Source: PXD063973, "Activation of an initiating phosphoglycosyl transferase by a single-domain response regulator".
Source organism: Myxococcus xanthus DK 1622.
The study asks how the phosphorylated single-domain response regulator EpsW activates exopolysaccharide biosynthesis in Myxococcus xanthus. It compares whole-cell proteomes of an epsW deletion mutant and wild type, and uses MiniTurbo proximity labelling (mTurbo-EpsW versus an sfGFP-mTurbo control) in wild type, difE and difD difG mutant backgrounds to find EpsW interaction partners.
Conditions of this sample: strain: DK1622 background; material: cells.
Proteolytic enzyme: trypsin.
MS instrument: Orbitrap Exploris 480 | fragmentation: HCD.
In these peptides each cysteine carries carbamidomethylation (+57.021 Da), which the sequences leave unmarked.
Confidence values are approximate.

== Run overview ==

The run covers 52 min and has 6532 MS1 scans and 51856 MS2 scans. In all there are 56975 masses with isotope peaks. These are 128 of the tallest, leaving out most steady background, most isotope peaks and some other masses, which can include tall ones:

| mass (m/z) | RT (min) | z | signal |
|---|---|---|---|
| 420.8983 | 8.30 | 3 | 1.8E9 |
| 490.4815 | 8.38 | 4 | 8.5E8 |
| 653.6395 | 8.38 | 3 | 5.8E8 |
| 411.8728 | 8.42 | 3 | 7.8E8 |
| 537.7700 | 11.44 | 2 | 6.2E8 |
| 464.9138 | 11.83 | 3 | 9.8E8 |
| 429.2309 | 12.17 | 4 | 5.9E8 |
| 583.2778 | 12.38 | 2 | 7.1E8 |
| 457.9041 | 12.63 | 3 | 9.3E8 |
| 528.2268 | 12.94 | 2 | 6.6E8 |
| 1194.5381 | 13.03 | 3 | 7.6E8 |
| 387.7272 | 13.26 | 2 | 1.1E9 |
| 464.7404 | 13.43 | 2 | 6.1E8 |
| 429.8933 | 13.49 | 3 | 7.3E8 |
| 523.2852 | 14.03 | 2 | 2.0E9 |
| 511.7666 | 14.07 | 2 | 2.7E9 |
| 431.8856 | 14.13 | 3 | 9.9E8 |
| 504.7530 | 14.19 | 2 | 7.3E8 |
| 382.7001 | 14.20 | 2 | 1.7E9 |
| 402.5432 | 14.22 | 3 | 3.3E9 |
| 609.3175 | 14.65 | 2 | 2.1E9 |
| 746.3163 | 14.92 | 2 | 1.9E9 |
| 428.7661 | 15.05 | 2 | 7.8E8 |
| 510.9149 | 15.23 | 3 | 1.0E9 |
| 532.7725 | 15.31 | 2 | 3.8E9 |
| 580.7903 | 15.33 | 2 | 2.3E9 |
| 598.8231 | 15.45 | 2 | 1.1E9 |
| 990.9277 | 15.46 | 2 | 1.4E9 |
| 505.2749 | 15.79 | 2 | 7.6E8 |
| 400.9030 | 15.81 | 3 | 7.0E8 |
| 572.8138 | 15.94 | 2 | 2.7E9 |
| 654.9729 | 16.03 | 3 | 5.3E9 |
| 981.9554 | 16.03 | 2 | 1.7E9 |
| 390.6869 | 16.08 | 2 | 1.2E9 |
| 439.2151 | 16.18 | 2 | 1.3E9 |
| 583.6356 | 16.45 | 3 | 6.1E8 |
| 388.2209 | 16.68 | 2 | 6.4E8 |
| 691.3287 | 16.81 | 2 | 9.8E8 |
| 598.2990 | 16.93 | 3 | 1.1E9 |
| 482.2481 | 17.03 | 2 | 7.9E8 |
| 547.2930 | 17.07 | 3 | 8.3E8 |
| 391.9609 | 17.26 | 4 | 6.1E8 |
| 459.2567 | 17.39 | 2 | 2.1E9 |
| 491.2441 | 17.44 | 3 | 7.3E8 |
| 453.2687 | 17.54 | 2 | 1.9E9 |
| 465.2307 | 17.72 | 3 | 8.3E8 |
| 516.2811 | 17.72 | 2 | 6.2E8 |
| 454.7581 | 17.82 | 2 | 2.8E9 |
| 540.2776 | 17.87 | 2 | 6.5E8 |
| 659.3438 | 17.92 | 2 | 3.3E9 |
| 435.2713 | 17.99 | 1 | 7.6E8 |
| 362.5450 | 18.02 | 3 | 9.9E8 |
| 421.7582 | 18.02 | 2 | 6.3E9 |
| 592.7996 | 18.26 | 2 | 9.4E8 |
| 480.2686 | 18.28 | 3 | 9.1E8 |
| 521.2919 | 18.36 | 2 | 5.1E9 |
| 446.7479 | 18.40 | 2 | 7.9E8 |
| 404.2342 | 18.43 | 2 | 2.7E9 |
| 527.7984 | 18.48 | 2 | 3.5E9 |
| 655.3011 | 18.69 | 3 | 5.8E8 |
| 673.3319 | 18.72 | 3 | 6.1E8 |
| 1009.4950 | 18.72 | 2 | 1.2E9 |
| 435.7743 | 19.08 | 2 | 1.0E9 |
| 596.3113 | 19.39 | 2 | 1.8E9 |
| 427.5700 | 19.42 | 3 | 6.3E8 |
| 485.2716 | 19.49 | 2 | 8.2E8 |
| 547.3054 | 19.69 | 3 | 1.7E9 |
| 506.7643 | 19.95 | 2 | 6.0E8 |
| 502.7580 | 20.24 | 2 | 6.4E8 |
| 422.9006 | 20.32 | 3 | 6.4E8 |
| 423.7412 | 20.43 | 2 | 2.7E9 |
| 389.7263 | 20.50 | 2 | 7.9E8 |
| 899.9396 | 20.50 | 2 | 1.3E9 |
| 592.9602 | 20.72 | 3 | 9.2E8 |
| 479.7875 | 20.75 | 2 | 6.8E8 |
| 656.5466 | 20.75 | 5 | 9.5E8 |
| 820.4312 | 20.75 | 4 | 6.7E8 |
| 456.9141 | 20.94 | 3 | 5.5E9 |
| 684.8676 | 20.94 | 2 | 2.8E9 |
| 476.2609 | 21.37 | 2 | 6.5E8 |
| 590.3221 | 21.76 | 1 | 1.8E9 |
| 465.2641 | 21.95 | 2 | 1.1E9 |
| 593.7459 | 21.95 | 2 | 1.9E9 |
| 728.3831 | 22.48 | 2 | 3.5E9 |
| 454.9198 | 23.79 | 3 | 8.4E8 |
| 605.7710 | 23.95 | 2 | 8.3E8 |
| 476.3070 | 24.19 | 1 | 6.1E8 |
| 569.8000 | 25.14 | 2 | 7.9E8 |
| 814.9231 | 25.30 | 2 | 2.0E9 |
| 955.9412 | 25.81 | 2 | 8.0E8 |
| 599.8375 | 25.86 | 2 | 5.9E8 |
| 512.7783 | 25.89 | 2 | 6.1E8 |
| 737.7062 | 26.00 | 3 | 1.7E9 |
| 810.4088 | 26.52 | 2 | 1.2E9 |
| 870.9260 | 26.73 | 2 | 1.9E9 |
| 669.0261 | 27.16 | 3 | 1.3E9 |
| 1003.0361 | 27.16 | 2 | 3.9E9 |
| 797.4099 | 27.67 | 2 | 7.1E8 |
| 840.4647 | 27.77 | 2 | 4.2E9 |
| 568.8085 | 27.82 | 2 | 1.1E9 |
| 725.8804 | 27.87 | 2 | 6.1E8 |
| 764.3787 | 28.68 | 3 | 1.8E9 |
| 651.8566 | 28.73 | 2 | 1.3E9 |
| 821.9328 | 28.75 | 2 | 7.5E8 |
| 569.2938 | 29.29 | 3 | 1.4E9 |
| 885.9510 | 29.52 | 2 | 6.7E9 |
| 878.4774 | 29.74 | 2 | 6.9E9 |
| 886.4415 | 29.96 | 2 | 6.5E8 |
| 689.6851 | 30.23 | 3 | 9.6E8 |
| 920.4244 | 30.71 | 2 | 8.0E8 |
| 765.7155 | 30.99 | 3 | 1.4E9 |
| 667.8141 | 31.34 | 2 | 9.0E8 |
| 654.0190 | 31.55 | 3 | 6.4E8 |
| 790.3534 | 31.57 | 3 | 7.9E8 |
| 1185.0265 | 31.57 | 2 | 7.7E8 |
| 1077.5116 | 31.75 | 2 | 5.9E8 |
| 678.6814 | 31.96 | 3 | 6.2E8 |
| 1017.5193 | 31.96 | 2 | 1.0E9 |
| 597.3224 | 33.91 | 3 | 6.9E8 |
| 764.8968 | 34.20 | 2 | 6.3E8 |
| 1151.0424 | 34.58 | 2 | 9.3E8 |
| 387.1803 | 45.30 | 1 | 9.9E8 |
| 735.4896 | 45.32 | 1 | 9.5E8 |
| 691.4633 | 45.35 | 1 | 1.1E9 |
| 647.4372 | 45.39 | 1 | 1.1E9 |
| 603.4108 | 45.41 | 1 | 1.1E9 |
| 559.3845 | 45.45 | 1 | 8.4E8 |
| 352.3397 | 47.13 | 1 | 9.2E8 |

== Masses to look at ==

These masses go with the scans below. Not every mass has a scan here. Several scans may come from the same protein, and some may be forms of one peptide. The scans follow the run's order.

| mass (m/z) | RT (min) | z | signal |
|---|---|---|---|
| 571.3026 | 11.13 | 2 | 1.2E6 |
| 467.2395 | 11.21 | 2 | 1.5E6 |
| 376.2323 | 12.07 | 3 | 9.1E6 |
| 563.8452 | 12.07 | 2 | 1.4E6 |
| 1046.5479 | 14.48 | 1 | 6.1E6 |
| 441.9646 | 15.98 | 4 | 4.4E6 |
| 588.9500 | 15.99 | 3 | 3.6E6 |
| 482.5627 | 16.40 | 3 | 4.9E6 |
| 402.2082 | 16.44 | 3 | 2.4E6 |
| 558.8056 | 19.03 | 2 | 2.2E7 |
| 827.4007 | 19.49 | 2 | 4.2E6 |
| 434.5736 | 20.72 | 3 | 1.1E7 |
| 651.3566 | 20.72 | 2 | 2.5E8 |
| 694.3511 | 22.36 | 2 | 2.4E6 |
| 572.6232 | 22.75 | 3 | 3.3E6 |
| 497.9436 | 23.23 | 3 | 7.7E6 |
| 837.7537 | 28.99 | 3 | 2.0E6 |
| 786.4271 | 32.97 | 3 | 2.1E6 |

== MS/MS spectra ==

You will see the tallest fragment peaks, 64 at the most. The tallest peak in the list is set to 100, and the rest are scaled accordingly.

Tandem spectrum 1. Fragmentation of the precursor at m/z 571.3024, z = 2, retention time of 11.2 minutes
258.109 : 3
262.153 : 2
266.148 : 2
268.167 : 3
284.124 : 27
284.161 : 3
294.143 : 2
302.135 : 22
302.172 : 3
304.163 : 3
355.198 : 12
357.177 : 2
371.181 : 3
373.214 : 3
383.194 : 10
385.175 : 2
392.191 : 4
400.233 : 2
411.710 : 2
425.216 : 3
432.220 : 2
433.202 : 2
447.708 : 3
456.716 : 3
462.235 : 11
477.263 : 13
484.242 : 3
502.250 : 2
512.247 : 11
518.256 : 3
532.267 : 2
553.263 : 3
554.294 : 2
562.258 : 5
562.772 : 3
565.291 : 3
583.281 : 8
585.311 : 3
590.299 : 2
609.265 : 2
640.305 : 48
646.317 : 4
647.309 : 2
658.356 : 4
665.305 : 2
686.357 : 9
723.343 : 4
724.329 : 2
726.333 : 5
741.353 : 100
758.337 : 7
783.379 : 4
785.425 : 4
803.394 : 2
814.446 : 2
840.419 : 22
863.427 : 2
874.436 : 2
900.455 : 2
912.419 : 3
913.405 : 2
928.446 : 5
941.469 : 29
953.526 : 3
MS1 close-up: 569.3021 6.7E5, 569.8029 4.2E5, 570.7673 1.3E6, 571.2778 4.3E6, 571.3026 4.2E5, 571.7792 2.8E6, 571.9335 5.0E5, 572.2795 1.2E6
Ion assignments: b4 at 357.18 | y4 at 400.23 | y11^2+ at 477.26 | y7 at 585.31 | y8 at 686.36 | y9 at 785.43 | y11 at 953.53
ID: STPAVTGGAGPAR, very likely
Probable co-eluting peptide: AETVTGASYSR (2+, m/z 571.28): y2 at 262.15 | b3 at 302.14 | y3 at 425.22 | b5 at 502.25 | y4 at 512.25 | y5 at 583.28 | y6 at 640.31 | y7 at 741.35 | y8 at 840.42 | y9 at 941.47

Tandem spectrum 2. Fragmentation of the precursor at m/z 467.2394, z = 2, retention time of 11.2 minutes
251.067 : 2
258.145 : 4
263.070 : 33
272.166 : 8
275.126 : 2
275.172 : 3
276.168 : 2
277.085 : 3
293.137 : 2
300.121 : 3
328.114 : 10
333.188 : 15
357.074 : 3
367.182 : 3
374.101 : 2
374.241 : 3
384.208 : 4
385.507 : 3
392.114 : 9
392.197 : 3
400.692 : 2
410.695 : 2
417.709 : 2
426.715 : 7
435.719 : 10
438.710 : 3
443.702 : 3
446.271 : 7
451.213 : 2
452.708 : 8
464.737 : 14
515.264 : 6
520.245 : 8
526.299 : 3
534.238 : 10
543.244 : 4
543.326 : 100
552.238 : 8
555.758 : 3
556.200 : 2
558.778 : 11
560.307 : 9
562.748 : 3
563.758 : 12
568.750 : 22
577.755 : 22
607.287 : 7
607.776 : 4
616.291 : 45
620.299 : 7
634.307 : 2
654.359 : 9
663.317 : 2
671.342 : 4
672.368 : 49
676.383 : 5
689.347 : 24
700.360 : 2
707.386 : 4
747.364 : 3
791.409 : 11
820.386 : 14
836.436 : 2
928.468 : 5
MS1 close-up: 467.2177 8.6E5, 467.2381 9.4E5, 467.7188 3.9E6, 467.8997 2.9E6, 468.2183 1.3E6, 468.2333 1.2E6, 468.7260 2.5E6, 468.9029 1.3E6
Ion assignments: y2-NH3 at 258.15 | y2 at 275.17 | y3 at 374.24 | y7^2+ at 410.70 | y5 at 560.31 | y6-H2O at 671.34 | y6 at 689.35 | y7 at 820.39
ID: LMEGEVQK, very likely
Probable co-eluting peptide: DM[Oxidation]EPIGTR (2+, m/z 467.72): b2 at 263.07 | y2 at 276.17 | y3 at 333.19 | b3 at 392.11 | y4 at 446.27 | y5 at 543.33 | y6 at 672.37

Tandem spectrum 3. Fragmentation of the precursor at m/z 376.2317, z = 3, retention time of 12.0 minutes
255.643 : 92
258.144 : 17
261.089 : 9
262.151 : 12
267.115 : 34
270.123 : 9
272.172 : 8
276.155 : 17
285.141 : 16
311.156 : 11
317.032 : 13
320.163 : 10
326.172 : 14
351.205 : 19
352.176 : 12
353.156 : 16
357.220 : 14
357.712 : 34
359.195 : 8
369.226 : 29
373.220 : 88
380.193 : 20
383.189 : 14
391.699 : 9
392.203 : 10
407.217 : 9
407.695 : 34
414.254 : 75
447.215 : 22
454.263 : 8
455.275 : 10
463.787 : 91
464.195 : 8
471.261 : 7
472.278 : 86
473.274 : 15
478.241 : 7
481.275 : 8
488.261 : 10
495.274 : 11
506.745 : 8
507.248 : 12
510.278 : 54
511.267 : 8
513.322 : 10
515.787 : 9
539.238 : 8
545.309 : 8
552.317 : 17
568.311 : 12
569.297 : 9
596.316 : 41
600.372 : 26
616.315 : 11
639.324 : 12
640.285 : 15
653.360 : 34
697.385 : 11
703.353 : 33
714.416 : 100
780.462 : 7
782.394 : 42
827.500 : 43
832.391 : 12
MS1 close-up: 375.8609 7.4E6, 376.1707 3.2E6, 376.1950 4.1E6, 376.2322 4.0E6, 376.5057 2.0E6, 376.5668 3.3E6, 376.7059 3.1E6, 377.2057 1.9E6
Ion assignments: y2-H2O at 258.14 | y2 at 276.16 | internal PVE at 326.17 | y6^2+ at 357.71 | y7^2+ at 414.25 | y4-H2O at 454.26 | y8-NH3^2+ at 455.28 | y8^2+ at 463.79 | y4 at 472.28 | y9^2+ at 513.32 | y5 at 600.37 | y6-NH3 at 697.39 | y6 at 714.42 | y7 at 827.50
ID: TVVLNKPVEK, near certain
Probable co-eluting peptide: YMESGAHFGK (3+, m/z 376.17): y3 at 351.21 | y4 at 488.26 | y7 at 703.35 | y8 at 832.39

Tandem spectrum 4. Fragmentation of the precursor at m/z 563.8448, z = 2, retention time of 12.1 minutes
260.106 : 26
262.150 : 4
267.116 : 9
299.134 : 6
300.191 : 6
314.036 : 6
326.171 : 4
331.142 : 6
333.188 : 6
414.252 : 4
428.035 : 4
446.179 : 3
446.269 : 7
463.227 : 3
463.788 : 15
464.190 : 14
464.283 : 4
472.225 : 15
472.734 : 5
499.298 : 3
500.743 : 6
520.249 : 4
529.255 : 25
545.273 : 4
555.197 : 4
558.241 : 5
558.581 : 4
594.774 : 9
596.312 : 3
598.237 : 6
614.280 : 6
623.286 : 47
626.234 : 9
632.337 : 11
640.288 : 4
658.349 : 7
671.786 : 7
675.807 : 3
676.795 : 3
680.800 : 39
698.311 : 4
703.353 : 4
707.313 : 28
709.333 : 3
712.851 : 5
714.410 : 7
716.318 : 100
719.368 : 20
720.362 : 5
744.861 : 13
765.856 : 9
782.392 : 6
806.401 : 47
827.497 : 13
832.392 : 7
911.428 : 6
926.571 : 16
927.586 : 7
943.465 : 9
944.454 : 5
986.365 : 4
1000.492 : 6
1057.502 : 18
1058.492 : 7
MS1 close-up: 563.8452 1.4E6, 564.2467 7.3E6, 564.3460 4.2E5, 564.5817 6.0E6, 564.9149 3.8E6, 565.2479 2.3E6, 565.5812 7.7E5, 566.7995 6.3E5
Same neutral mass as scan 3, in a different charge state and at about the same time. Shared peaks include that scan's y6, y7, y7^2+ and y8^2+.
Ion assignments: b3 at 300.19 | y7^2+ at 414.25 | y8^2+ at 463.79 | y6 at 714.41 | y7 at 827.50 | y8 at 926.57
ID: TVVLNKPVEK, very likely

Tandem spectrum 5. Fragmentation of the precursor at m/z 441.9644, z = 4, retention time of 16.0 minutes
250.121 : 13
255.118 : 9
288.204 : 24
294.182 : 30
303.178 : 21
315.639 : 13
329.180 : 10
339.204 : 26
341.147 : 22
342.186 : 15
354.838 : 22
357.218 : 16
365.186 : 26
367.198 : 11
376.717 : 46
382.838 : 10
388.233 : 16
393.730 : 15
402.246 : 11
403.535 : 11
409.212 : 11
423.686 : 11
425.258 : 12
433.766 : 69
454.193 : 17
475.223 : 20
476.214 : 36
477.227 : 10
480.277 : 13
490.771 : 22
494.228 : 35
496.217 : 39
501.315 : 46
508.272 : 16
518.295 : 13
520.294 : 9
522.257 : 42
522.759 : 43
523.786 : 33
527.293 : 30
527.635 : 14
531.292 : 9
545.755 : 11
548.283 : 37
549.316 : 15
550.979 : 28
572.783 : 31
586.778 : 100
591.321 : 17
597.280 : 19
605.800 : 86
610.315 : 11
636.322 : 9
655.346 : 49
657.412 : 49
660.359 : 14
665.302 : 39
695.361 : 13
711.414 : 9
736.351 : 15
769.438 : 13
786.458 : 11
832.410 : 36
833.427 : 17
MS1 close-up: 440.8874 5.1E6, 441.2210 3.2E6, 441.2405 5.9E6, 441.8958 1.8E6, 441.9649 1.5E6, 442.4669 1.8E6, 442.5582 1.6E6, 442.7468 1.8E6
Ion assignments: internal PNE at 341.15 | y3 at 365.19 | y4-H2O at 476.21 | y4 at 494.23 | b8^2+ at 522.26 | b8^2+ 13C at 522.76 | b4 at 548.28 | b9^2+ at 586.78 | b6 at 832.41
ID: YREVFHPNEVEMSK, near certain

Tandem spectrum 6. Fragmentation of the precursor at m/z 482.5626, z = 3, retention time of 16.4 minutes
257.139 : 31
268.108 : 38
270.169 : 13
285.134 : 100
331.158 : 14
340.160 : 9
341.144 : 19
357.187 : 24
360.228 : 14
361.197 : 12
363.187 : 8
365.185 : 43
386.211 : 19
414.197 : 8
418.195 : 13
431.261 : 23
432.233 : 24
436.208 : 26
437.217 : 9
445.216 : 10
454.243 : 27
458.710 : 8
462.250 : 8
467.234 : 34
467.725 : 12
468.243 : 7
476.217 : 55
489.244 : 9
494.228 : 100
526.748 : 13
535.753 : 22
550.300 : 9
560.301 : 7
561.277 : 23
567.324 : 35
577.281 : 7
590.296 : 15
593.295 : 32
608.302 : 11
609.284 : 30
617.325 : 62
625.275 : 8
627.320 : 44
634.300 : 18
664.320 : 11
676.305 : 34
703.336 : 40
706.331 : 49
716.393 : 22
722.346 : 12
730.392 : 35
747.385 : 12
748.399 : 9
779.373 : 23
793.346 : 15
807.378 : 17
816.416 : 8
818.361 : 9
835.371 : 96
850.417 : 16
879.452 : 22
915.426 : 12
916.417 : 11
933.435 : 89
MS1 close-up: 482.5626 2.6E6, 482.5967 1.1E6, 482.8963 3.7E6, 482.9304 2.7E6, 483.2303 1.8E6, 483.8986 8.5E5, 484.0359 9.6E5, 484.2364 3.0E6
Ion assignments: internal PNE at 341.14 | y3 at 365.19 | b7-H2O^2+ at 418.20 | y8-NH3^2+ at 458.71 | b8-H2O^2+ at 467.73 | y4-H2O at 476.22 | y4 at 494.23 | y9-H2O^2+ at 526.75 | y9^2+ at 535.75 | y5 at 593.30 | y10^2+ at 609.28 | b6-H2O at 706.33 | y6 at 722.35 | b7-H2O at 835.37 | y8-H2O at 915.43 | y8-NH3 at 916.42 | y8 at 933.44
ID: EVFHPNEVEMSK, near certain
Probable co-eluting peptide: KSYAGTYDEAWR (3+, m/z 482.89): y2 at 361.20 | y3 at 432.23 | y4 at 561.28 | b6 at 608.30 | y5 at 676.31

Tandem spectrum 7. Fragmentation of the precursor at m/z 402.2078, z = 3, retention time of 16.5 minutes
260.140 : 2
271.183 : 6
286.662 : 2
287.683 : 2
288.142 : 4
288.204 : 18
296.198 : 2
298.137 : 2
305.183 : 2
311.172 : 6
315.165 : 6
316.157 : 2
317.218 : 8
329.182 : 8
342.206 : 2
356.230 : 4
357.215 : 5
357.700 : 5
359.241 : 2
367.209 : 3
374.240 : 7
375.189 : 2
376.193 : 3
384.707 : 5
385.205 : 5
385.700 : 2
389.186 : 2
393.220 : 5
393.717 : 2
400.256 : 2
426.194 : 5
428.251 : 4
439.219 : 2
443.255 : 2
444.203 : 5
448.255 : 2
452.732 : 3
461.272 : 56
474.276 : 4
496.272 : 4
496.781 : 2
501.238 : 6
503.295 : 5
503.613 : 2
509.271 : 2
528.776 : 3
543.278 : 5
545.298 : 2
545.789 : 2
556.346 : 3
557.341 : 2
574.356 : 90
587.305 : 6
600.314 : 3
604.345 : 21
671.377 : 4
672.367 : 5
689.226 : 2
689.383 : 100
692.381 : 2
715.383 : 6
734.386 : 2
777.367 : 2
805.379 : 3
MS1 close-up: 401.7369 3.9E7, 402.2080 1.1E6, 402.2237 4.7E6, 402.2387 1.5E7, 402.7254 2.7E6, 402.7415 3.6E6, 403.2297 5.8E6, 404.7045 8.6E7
Ion assignments: y2 at 288.20 | y3 at 359.24 | y4 at 474.28 | b4 at 501.24 | y9-H2O^2+ at 543.28 | y5-H2O at 587.31 | b5 at 600.31
ID: TRNEVMDALR, very likely

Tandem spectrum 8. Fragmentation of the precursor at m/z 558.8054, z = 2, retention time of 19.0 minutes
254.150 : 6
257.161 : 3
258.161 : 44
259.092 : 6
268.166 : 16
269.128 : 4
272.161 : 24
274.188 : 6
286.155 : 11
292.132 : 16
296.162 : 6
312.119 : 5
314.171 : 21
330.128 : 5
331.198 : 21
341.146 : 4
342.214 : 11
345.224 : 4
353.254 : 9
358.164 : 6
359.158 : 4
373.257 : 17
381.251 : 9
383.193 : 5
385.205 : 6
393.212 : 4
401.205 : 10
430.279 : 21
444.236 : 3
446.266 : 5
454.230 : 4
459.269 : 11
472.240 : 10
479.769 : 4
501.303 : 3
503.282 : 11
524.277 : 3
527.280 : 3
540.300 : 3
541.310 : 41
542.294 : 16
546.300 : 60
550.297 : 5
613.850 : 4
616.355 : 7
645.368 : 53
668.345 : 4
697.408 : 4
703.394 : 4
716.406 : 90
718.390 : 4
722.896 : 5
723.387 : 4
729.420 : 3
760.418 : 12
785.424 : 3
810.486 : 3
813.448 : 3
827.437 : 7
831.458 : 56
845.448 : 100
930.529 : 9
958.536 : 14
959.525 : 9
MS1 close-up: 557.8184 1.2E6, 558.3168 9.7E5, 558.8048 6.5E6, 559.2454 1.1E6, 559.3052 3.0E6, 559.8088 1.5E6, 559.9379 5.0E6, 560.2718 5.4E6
Ion assignments: b3-H2O at 254.15 | y2-NH3 at 257.16 | b3 at 272.16 | y2 at 274.19 | internal AIE-H2O at 296.16 | internal AIE at 314.17 | y3 at 345.22 | b4-H2O at 383.19 | b4 at 401.21 | b5-H2O at 454.23 | y4 at 459.27 | b5 at 472.24 | y9^2+ at 479.77 | y5 at 546.30 | y6 at 645.37 | y7 at 716.41 | y8-H2O at 827.44 | y8 at 845.45 | y9 at 958.54
ID: SAIEAVSNAVR, near certain

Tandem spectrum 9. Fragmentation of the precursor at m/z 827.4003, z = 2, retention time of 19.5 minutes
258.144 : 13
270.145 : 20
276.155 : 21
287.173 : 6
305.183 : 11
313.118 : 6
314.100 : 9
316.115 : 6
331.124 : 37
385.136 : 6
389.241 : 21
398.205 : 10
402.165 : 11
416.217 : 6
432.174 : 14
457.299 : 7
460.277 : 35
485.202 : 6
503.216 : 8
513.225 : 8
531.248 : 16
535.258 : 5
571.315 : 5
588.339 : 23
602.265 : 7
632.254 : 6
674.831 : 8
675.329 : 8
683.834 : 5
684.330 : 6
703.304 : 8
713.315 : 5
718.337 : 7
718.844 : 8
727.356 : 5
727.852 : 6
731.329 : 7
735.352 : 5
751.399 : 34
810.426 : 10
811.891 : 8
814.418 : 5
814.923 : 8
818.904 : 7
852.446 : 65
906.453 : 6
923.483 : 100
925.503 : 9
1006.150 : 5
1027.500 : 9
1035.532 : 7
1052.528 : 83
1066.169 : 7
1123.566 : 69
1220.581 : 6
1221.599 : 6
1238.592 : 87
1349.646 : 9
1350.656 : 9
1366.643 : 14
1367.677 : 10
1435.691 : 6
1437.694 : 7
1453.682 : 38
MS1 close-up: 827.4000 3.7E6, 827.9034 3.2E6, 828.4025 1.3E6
Ion assignments: y2-H2O at 258.14 | b3-H2O at 270.15 | y2 at 276.16 | internal DAE at 316.12 | internal SQD at 331.12 | y3 at 389.24 | b4-H2O at 398.21 | internal SQDA at 402.17 | b4 at 416.22 | internal TSQD at 432.17 | y4 at 460.28 | b5-H2O at 513.23 | b5 at 531.25 | y5-NH3 at 571.32 | y5 at 588.34 | y12-H2O^2+ at 674.83 | y12-H2O^2+ 13C at 675.33 | y12^2+ at 683.83 | y12^2+ 13C at 684.33 | b7-H2O at 713.32 | y13-H2O^2+ at 718.34 | y13-H2O^2+ 13C at 718.84 | b7 at 731.33 | y6 at 751.40 | y7 at 852.45 | y8-NH3 at 906.45 | y8 at 923.48 | y9 at 1052.53 | y10 at 1123.57 | y11-H2O at 1220.58 | y11 at 1238.59 | y12 at 1366.64 | y13 at 1453.68
ID: VTSQDAEATYQALEK, near certain

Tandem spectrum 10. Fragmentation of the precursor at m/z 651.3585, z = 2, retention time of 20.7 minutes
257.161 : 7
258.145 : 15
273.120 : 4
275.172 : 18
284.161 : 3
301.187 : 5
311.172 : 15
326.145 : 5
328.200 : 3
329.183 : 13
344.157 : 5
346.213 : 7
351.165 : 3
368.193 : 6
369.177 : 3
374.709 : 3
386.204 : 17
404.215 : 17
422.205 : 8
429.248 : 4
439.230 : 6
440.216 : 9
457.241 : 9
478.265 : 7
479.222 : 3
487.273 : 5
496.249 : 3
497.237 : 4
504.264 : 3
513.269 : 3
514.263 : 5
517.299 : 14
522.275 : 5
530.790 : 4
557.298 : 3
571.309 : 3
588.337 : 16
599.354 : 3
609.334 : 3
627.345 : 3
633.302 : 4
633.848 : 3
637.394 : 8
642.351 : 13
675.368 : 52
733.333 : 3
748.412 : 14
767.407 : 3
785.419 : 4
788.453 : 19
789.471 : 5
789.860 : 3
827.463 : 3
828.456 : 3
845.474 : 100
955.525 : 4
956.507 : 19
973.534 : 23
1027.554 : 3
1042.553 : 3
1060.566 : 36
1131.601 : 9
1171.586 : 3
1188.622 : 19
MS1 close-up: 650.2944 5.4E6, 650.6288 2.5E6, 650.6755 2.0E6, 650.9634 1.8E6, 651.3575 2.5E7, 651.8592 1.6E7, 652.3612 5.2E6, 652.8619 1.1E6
Ion assignments: y2-H2O at 257.16 | y2-NH3 at 258.15 | y2 at 275.17 | b3-H2O at 326.15 | b3 at 344.16 | y4 at 517.30 | y5-NH3 at 571.31 | y5 at 588.34 | p-H2O^2+ at 642.35 | b7-H2O at 767.41 | b7 at 785.42
ID: TQNEKLAELQK, likely; else TQNEKLALEQK, long shot

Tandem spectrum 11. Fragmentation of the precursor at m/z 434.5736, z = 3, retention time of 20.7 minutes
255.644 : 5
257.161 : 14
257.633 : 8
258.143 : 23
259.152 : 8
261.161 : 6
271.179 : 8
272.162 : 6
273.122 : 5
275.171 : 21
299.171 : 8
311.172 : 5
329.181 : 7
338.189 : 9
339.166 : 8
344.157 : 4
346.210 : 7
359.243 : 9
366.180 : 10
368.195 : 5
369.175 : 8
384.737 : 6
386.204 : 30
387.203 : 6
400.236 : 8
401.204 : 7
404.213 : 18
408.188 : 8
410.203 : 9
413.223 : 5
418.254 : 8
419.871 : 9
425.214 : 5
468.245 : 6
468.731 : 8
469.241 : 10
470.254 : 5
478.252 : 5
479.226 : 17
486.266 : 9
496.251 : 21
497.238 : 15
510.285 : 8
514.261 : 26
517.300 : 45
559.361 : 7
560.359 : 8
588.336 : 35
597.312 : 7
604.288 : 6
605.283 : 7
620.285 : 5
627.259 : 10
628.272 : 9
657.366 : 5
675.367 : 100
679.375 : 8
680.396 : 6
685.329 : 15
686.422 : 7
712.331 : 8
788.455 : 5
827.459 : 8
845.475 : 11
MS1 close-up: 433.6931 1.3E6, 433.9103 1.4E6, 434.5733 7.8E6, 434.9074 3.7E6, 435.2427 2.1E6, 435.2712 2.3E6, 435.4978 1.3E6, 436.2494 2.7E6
Ion assignments: y2-H2O at 257.16 | y2-NH3 at 258.14 | y4^2+ at 259.15 | y2 at 275.17 | b3 at 344.16 | y4 at 517.30 | y5 at 588.34
ID: TQNEKLAELQK, likely; else TQNEKLALEQK, long shot

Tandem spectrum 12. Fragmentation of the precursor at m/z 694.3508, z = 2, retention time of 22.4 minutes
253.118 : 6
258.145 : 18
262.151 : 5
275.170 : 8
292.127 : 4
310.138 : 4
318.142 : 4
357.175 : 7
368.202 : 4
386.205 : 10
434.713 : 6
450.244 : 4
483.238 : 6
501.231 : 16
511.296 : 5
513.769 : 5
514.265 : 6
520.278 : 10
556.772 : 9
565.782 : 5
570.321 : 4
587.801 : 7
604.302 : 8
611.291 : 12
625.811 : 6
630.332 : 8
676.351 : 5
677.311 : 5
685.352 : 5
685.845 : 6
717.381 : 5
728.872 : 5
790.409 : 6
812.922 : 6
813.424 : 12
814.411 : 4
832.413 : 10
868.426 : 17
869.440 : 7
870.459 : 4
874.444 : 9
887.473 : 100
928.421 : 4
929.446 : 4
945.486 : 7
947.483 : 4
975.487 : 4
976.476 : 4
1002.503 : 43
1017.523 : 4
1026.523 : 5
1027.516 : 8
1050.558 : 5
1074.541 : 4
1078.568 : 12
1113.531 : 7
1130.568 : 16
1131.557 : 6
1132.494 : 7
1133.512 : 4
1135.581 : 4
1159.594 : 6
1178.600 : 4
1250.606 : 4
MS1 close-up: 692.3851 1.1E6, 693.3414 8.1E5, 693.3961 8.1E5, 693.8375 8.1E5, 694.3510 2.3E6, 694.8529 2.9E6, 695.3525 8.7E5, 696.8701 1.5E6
Ion assignments: y2 at 253.12 | b3 at 258.15 | y3-H2O at 292.13 | y3 at 310.14 | internal LQD at 357.18 | internal PNR at 368.20 | b4 at 386.21 | b8^2+ at 434.71 | b9^2+ at 483.24 | b5 at 501.23 | y5 at 520.28 | y10-H2O^2+ at 556.77 | y10^2+ at 565.78 | p-H2O^2+ at 685.35 | p-NH3^2+ at 685.85 | y7 at 790.41 | b8 at 868.43 | y8-NH3 at 870.46 | y8 at 887.47 | b9-H2O at 947.48 | y9 at 1002.50 | b10 at 1078.57 | y10-NH3 at 1113.53 | y10 at 1130.57 | b11 at 1135.58
ID: SGLQDPNRPIGSF, near certain

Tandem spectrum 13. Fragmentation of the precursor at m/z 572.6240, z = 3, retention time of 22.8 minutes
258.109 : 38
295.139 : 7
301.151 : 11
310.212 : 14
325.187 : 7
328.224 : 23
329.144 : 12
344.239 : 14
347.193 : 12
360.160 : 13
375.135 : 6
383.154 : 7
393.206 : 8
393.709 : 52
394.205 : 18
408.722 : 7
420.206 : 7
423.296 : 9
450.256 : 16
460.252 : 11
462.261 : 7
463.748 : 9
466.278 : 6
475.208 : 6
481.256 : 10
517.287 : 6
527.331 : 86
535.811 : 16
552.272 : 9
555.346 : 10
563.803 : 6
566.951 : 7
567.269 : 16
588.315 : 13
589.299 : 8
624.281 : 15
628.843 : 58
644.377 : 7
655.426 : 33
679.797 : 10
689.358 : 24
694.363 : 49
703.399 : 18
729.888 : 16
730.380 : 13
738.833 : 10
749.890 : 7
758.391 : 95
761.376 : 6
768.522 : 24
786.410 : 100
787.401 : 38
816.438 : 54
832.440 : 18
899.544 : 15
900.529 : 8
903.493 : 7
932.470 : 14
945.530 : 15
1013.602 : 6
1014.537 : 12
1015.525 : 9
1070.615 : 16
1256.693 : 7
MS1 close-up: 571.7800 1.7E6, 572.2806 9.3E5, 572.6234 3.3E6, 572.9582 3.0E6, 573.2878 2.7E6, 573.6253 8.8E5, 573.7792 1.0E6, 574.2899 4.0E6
Ion assignments: b3 at 258.11 | a4 at 301.15 | b4 at 329.14 | internal GAMD at 375.14 | y5 at 527.33 | y10^2+ at 535.81 | p-NH3^3+ at 566.95 | y12^2+ at 628.84 | y6 at 655.43 | y13^2+ at 694.36 | y14^2+ at 729.89 | y15^2+ at 758.39 | y8 at 899.54 | y9 at 1013.60 | y10 at 1070.62 | y12 at 1256.69
ID: AEGAMDAGNMLKPALAR, near certain
Probable co-eluting peptide: MDLPTANLDR (2+, m/z 573.28): b3 at 360.16 | y5 at 588.32 | y6 at 689.36 | y7 at 786.41

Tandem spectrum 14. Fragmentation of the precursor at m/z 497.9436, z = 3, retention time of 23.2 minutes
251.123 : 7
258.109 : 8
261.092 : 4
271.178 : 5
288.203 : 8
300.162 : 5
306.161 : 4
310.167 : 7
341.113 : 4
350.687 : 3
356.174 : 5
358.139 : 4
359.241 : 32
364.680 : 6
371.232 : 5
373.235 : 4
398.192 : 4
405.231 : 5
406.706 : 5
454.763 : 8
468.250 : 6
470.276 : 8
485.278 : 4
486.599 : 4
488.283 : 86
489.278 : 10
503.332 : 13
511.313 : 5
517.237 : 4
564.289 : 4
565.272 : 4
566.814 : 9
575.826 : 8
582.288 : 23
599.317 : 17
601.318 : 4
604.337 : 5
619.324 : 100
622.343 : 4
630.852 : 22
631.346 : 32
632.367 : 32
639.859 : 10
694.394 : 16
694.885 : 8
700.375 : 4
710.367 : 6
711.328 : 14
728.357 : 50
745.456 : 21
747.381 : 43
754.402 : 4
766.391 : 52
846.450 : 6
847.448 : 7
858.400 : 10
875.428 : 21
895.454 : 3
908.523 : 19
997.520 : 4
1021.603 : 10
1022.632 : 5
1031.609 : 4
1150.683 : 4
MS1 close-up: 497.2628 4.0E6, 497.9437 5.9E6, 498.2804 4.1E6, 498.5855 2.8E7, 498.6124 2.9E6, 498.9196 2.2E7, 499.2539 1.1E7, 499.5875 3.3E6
Ion assignments: y6^2+ at 373.24 | y7^2+ at 454.76 | y4 at 503.33 | y8^2+ at 511.31 | y9-H2O^2+ at 566.81 | y9^2+ at 575.83 | y10-H2O^2+ at 630.85 | y10-NH3^2+ at 631.35 | y5 at 632.37 | y10^2+ at 639.86 | y6 at 745.46 | b6 at 747.38 | y7 at 908.52 | y8 at 1021.60
ID: NVQELYLESLRK, near certain
Probable co-eluting peptide: KLENNEFMEALR (3+, m/z 498.58): y2 at 288.20 | y3 at 359.24 | b3 at 371.23 | y4 at 488.28 | b5 at 599.32 | y5 at 619.32 | b6 at 728.36 | y6 at 766.39 | b7 at 875.43

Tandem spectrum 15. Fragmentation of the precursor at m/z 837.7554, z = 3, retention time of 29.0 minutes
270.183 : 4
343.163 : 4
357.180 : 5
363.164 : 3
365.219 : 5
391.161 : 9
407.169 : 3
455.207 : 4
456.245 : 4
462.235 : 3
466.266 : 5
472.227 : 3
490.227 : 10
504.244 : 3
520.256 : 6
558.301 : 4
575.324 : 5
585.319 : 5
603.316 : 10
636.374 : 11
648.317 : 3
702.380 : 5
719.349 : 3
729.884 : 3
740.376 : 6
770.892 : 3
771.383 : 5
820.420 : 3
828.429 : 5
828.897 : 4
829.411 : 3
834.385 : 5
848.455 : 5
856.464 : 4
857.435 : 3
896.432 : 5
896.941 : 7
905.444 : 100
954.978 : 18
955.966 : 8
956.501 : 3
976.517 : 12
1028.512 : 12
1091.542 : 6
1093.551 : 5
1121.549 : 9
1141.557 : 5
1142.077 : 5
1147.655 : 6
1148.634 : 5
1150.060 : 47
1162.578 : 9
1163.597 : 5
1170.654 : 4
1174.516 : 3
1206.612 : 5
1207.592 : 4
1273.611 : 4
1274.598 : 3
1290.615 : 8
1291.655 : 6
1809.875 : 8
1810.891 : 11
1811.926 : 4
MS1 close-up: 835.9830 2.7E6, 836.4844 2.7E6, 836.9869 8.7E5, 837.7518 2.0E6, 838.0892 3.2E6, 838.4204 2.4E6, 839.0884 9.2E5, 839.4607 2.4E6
Ion assignments: b3 at 270.18 | internal LGGE at 357.18 | y3 at 365.22 | internal GGEF at 391.16 | internal PGDH at 407.17 | b5 at 456.25 | y4 at 466.27 | internal PGDHI at 520.26 | a6 at 575.32 | b6 at 603.32 | y6 at 636.37 | b7 at 702.38 | y15^2+ at 770.89 | y8 at 848.46 | b9 at 856.46 | y18-H2O^2+ at 896.43 | y18-NH3^2+ at 896.94 | y18^2+ at 905.44 | y19^2+ at 954.98 | y10 at 976.52 | y20^2+ at 1028.51 | y11 at 1091.54 | y22^2+ at 1121.55 | y23-NH3^2+ at 1141.56 | y23^2+ at 1150.06 | y12 at 1162.58 | y24^2+ at 1206.61 | y13-NH3 at 1273.61 | y18 at 1809.88 | y18 13C at 1810.89
ID: VLGGEFVPGDHIQADAGPDGLTFAK, near certain

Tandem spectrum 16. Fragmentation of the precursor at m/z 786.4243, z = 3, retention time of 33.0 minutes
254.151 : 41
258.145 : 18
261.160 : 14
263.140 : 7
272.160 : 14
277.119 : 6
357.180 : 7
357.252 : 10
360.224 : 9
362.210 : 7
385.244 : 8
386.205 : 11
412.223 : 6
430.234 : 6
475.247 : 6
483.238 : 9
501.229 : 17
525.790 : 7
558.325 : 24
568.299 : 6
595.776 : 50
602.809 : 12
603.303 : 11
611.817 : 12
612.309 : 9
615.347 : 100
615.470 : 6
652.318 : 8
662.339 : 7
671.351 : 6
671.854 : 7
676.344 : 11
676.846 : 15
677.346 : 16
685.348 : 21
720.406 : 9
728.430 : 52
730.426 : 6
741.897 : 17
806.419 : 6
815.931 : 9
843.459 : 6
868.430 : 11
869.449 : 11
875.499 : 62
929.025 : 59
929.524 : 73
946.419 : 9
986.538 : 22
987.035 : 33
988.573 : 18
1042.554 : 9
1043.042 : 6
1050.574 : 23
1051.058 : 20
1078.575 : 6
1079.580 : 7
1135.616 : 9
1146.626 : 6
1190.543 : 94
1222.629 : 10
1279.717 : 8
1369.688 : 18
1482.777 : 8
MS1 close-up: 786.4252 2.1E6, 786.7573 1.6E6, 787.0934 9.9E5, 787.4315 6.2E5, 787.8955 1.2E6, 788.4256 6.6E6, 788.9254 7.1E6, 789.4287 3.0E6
Relative to scan 12, the neutral mass is about 969.56 Da heavier. The peaks in common include scan 12's b3, b4, b5, b8, b9^2+ and b10. Shifted by that mass, divided by the ion's charge: that scan's y3 to 1279.72 (y13 here), y10^2+ to 1050.57 (y20^2+ here).
Ion assignments: b3 at 258.15 | internal FI at 261.16 | internal LQD at 357.18 | y4 at 360.22 | b4 at 386.21 | internal PTGVG at 412.22 | b9^2+ at 483.24 | b5 at 501.23 | y6 at 558.33 | b11^2+ at 568.30 | b12-H2O^2+ at 602.81 | b12-NH3^2+ at 603.30 | b12^2+ at 611.82 | y7 at 615.35 | b13-H2O^2+ at 676.34 | b13-H2O^2+ 13C at 676.85 | b13-H2O^2+ 13C2 at 677.35 | b13^2+ at 685.35 | y8 at 728.43 | b14^2+ at 741.90 | b15-H2O^2+ at 806.42 | b8 at 868.43 | y9 at 875.50 | y18^2+ at 929.03 | y18^2+ 13C at 929.52 | y19^2+ at 986.54 | y19^2+ 13C at 987.04 | y10 at 988.57 | y20^2+ at 1050.57 | b10 at 1078.58 | b10 13C at 1079.58 | y22^2+ at 1135.62 | b12 at 1222.63 | y13 at 1279.72 | b13 at 1369.69 | b14 at 1482.78
ID: SGLQDPNRPIGSFIFLGPTGVGK, near certain

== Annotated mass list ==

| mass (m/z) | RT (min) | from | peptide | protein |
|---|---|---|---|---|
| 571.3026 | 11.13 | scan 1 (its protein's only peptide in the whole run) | STPAVTGGAGPAR | Zinc finger/thioredoxin putative domain-containing protein (Q1D6Q8) (rests on one peptide) |
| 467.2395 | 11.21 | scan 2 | LMEGEVQK | clpB |
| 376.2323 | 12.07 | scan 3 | TVVLNKPVEK | glyQ |
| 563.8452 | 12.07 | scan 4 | TVVLNKPVEK | glyQ |
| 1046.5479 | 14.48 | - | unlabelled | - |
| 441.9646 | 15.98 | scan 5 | YREVFHPNEVEMSK | glyQ |
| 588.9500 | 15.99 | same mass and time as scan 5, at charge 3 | YREVFHPNEVEMSK | glyQ |
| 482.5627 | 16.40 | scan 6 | EVFHPNEVEMSK | glyQ |
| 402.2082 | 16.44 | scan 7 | TRNEVMDALR | clpB |
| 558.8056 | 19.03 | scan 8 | SAIEAVSNAVR | clpB |
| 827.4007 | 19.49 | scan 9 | VTSQDAEATYQALEK | clpB |
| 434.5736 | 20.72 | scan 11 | TQNEKLAELQK (uncertain) | a variant or close relative of clpB, if the peptide is right |
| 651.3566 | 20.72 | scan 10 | TQNEKLAELQK (uncertain) | a variant or close relative of clpB, if the peptide is right |
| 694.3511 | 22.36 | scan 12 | SGLQDPNRPIGSF | clpB |
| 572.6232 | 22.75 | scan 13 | AEGAMDAGNMLKPALAR | clpB |
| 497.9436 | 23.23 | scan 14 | NVQELYLESLRK | glyQ |
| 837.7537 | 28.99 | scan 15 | VLGGEFVPGDHIQADAGPDGLTFAK | clpB |
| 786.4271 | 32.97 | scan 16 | SGLQDPNRPIGSFIFLGPTGVGK | clpB |

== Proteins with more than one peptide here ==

- Scans 2, 7, 8, 9, 12, 13, 15 and 16: 8 peptides of Chaperone protein ClpB (clpB, Q1D277). These scans cover residues 148-162, 288-304, 553-560, 577-587, 591-613, 741-750 and 837-861 of its 874 residues. Scans 10 and 11 may belong here too.
- Scans 3, 4, 5, 6 and 14: 4 peptides of Glycine--tRNA ligase alpha subunit (glyQ, Q1D7S0). These scans cover residues 87-98, 185-198 and 311-320 of its 330 residues.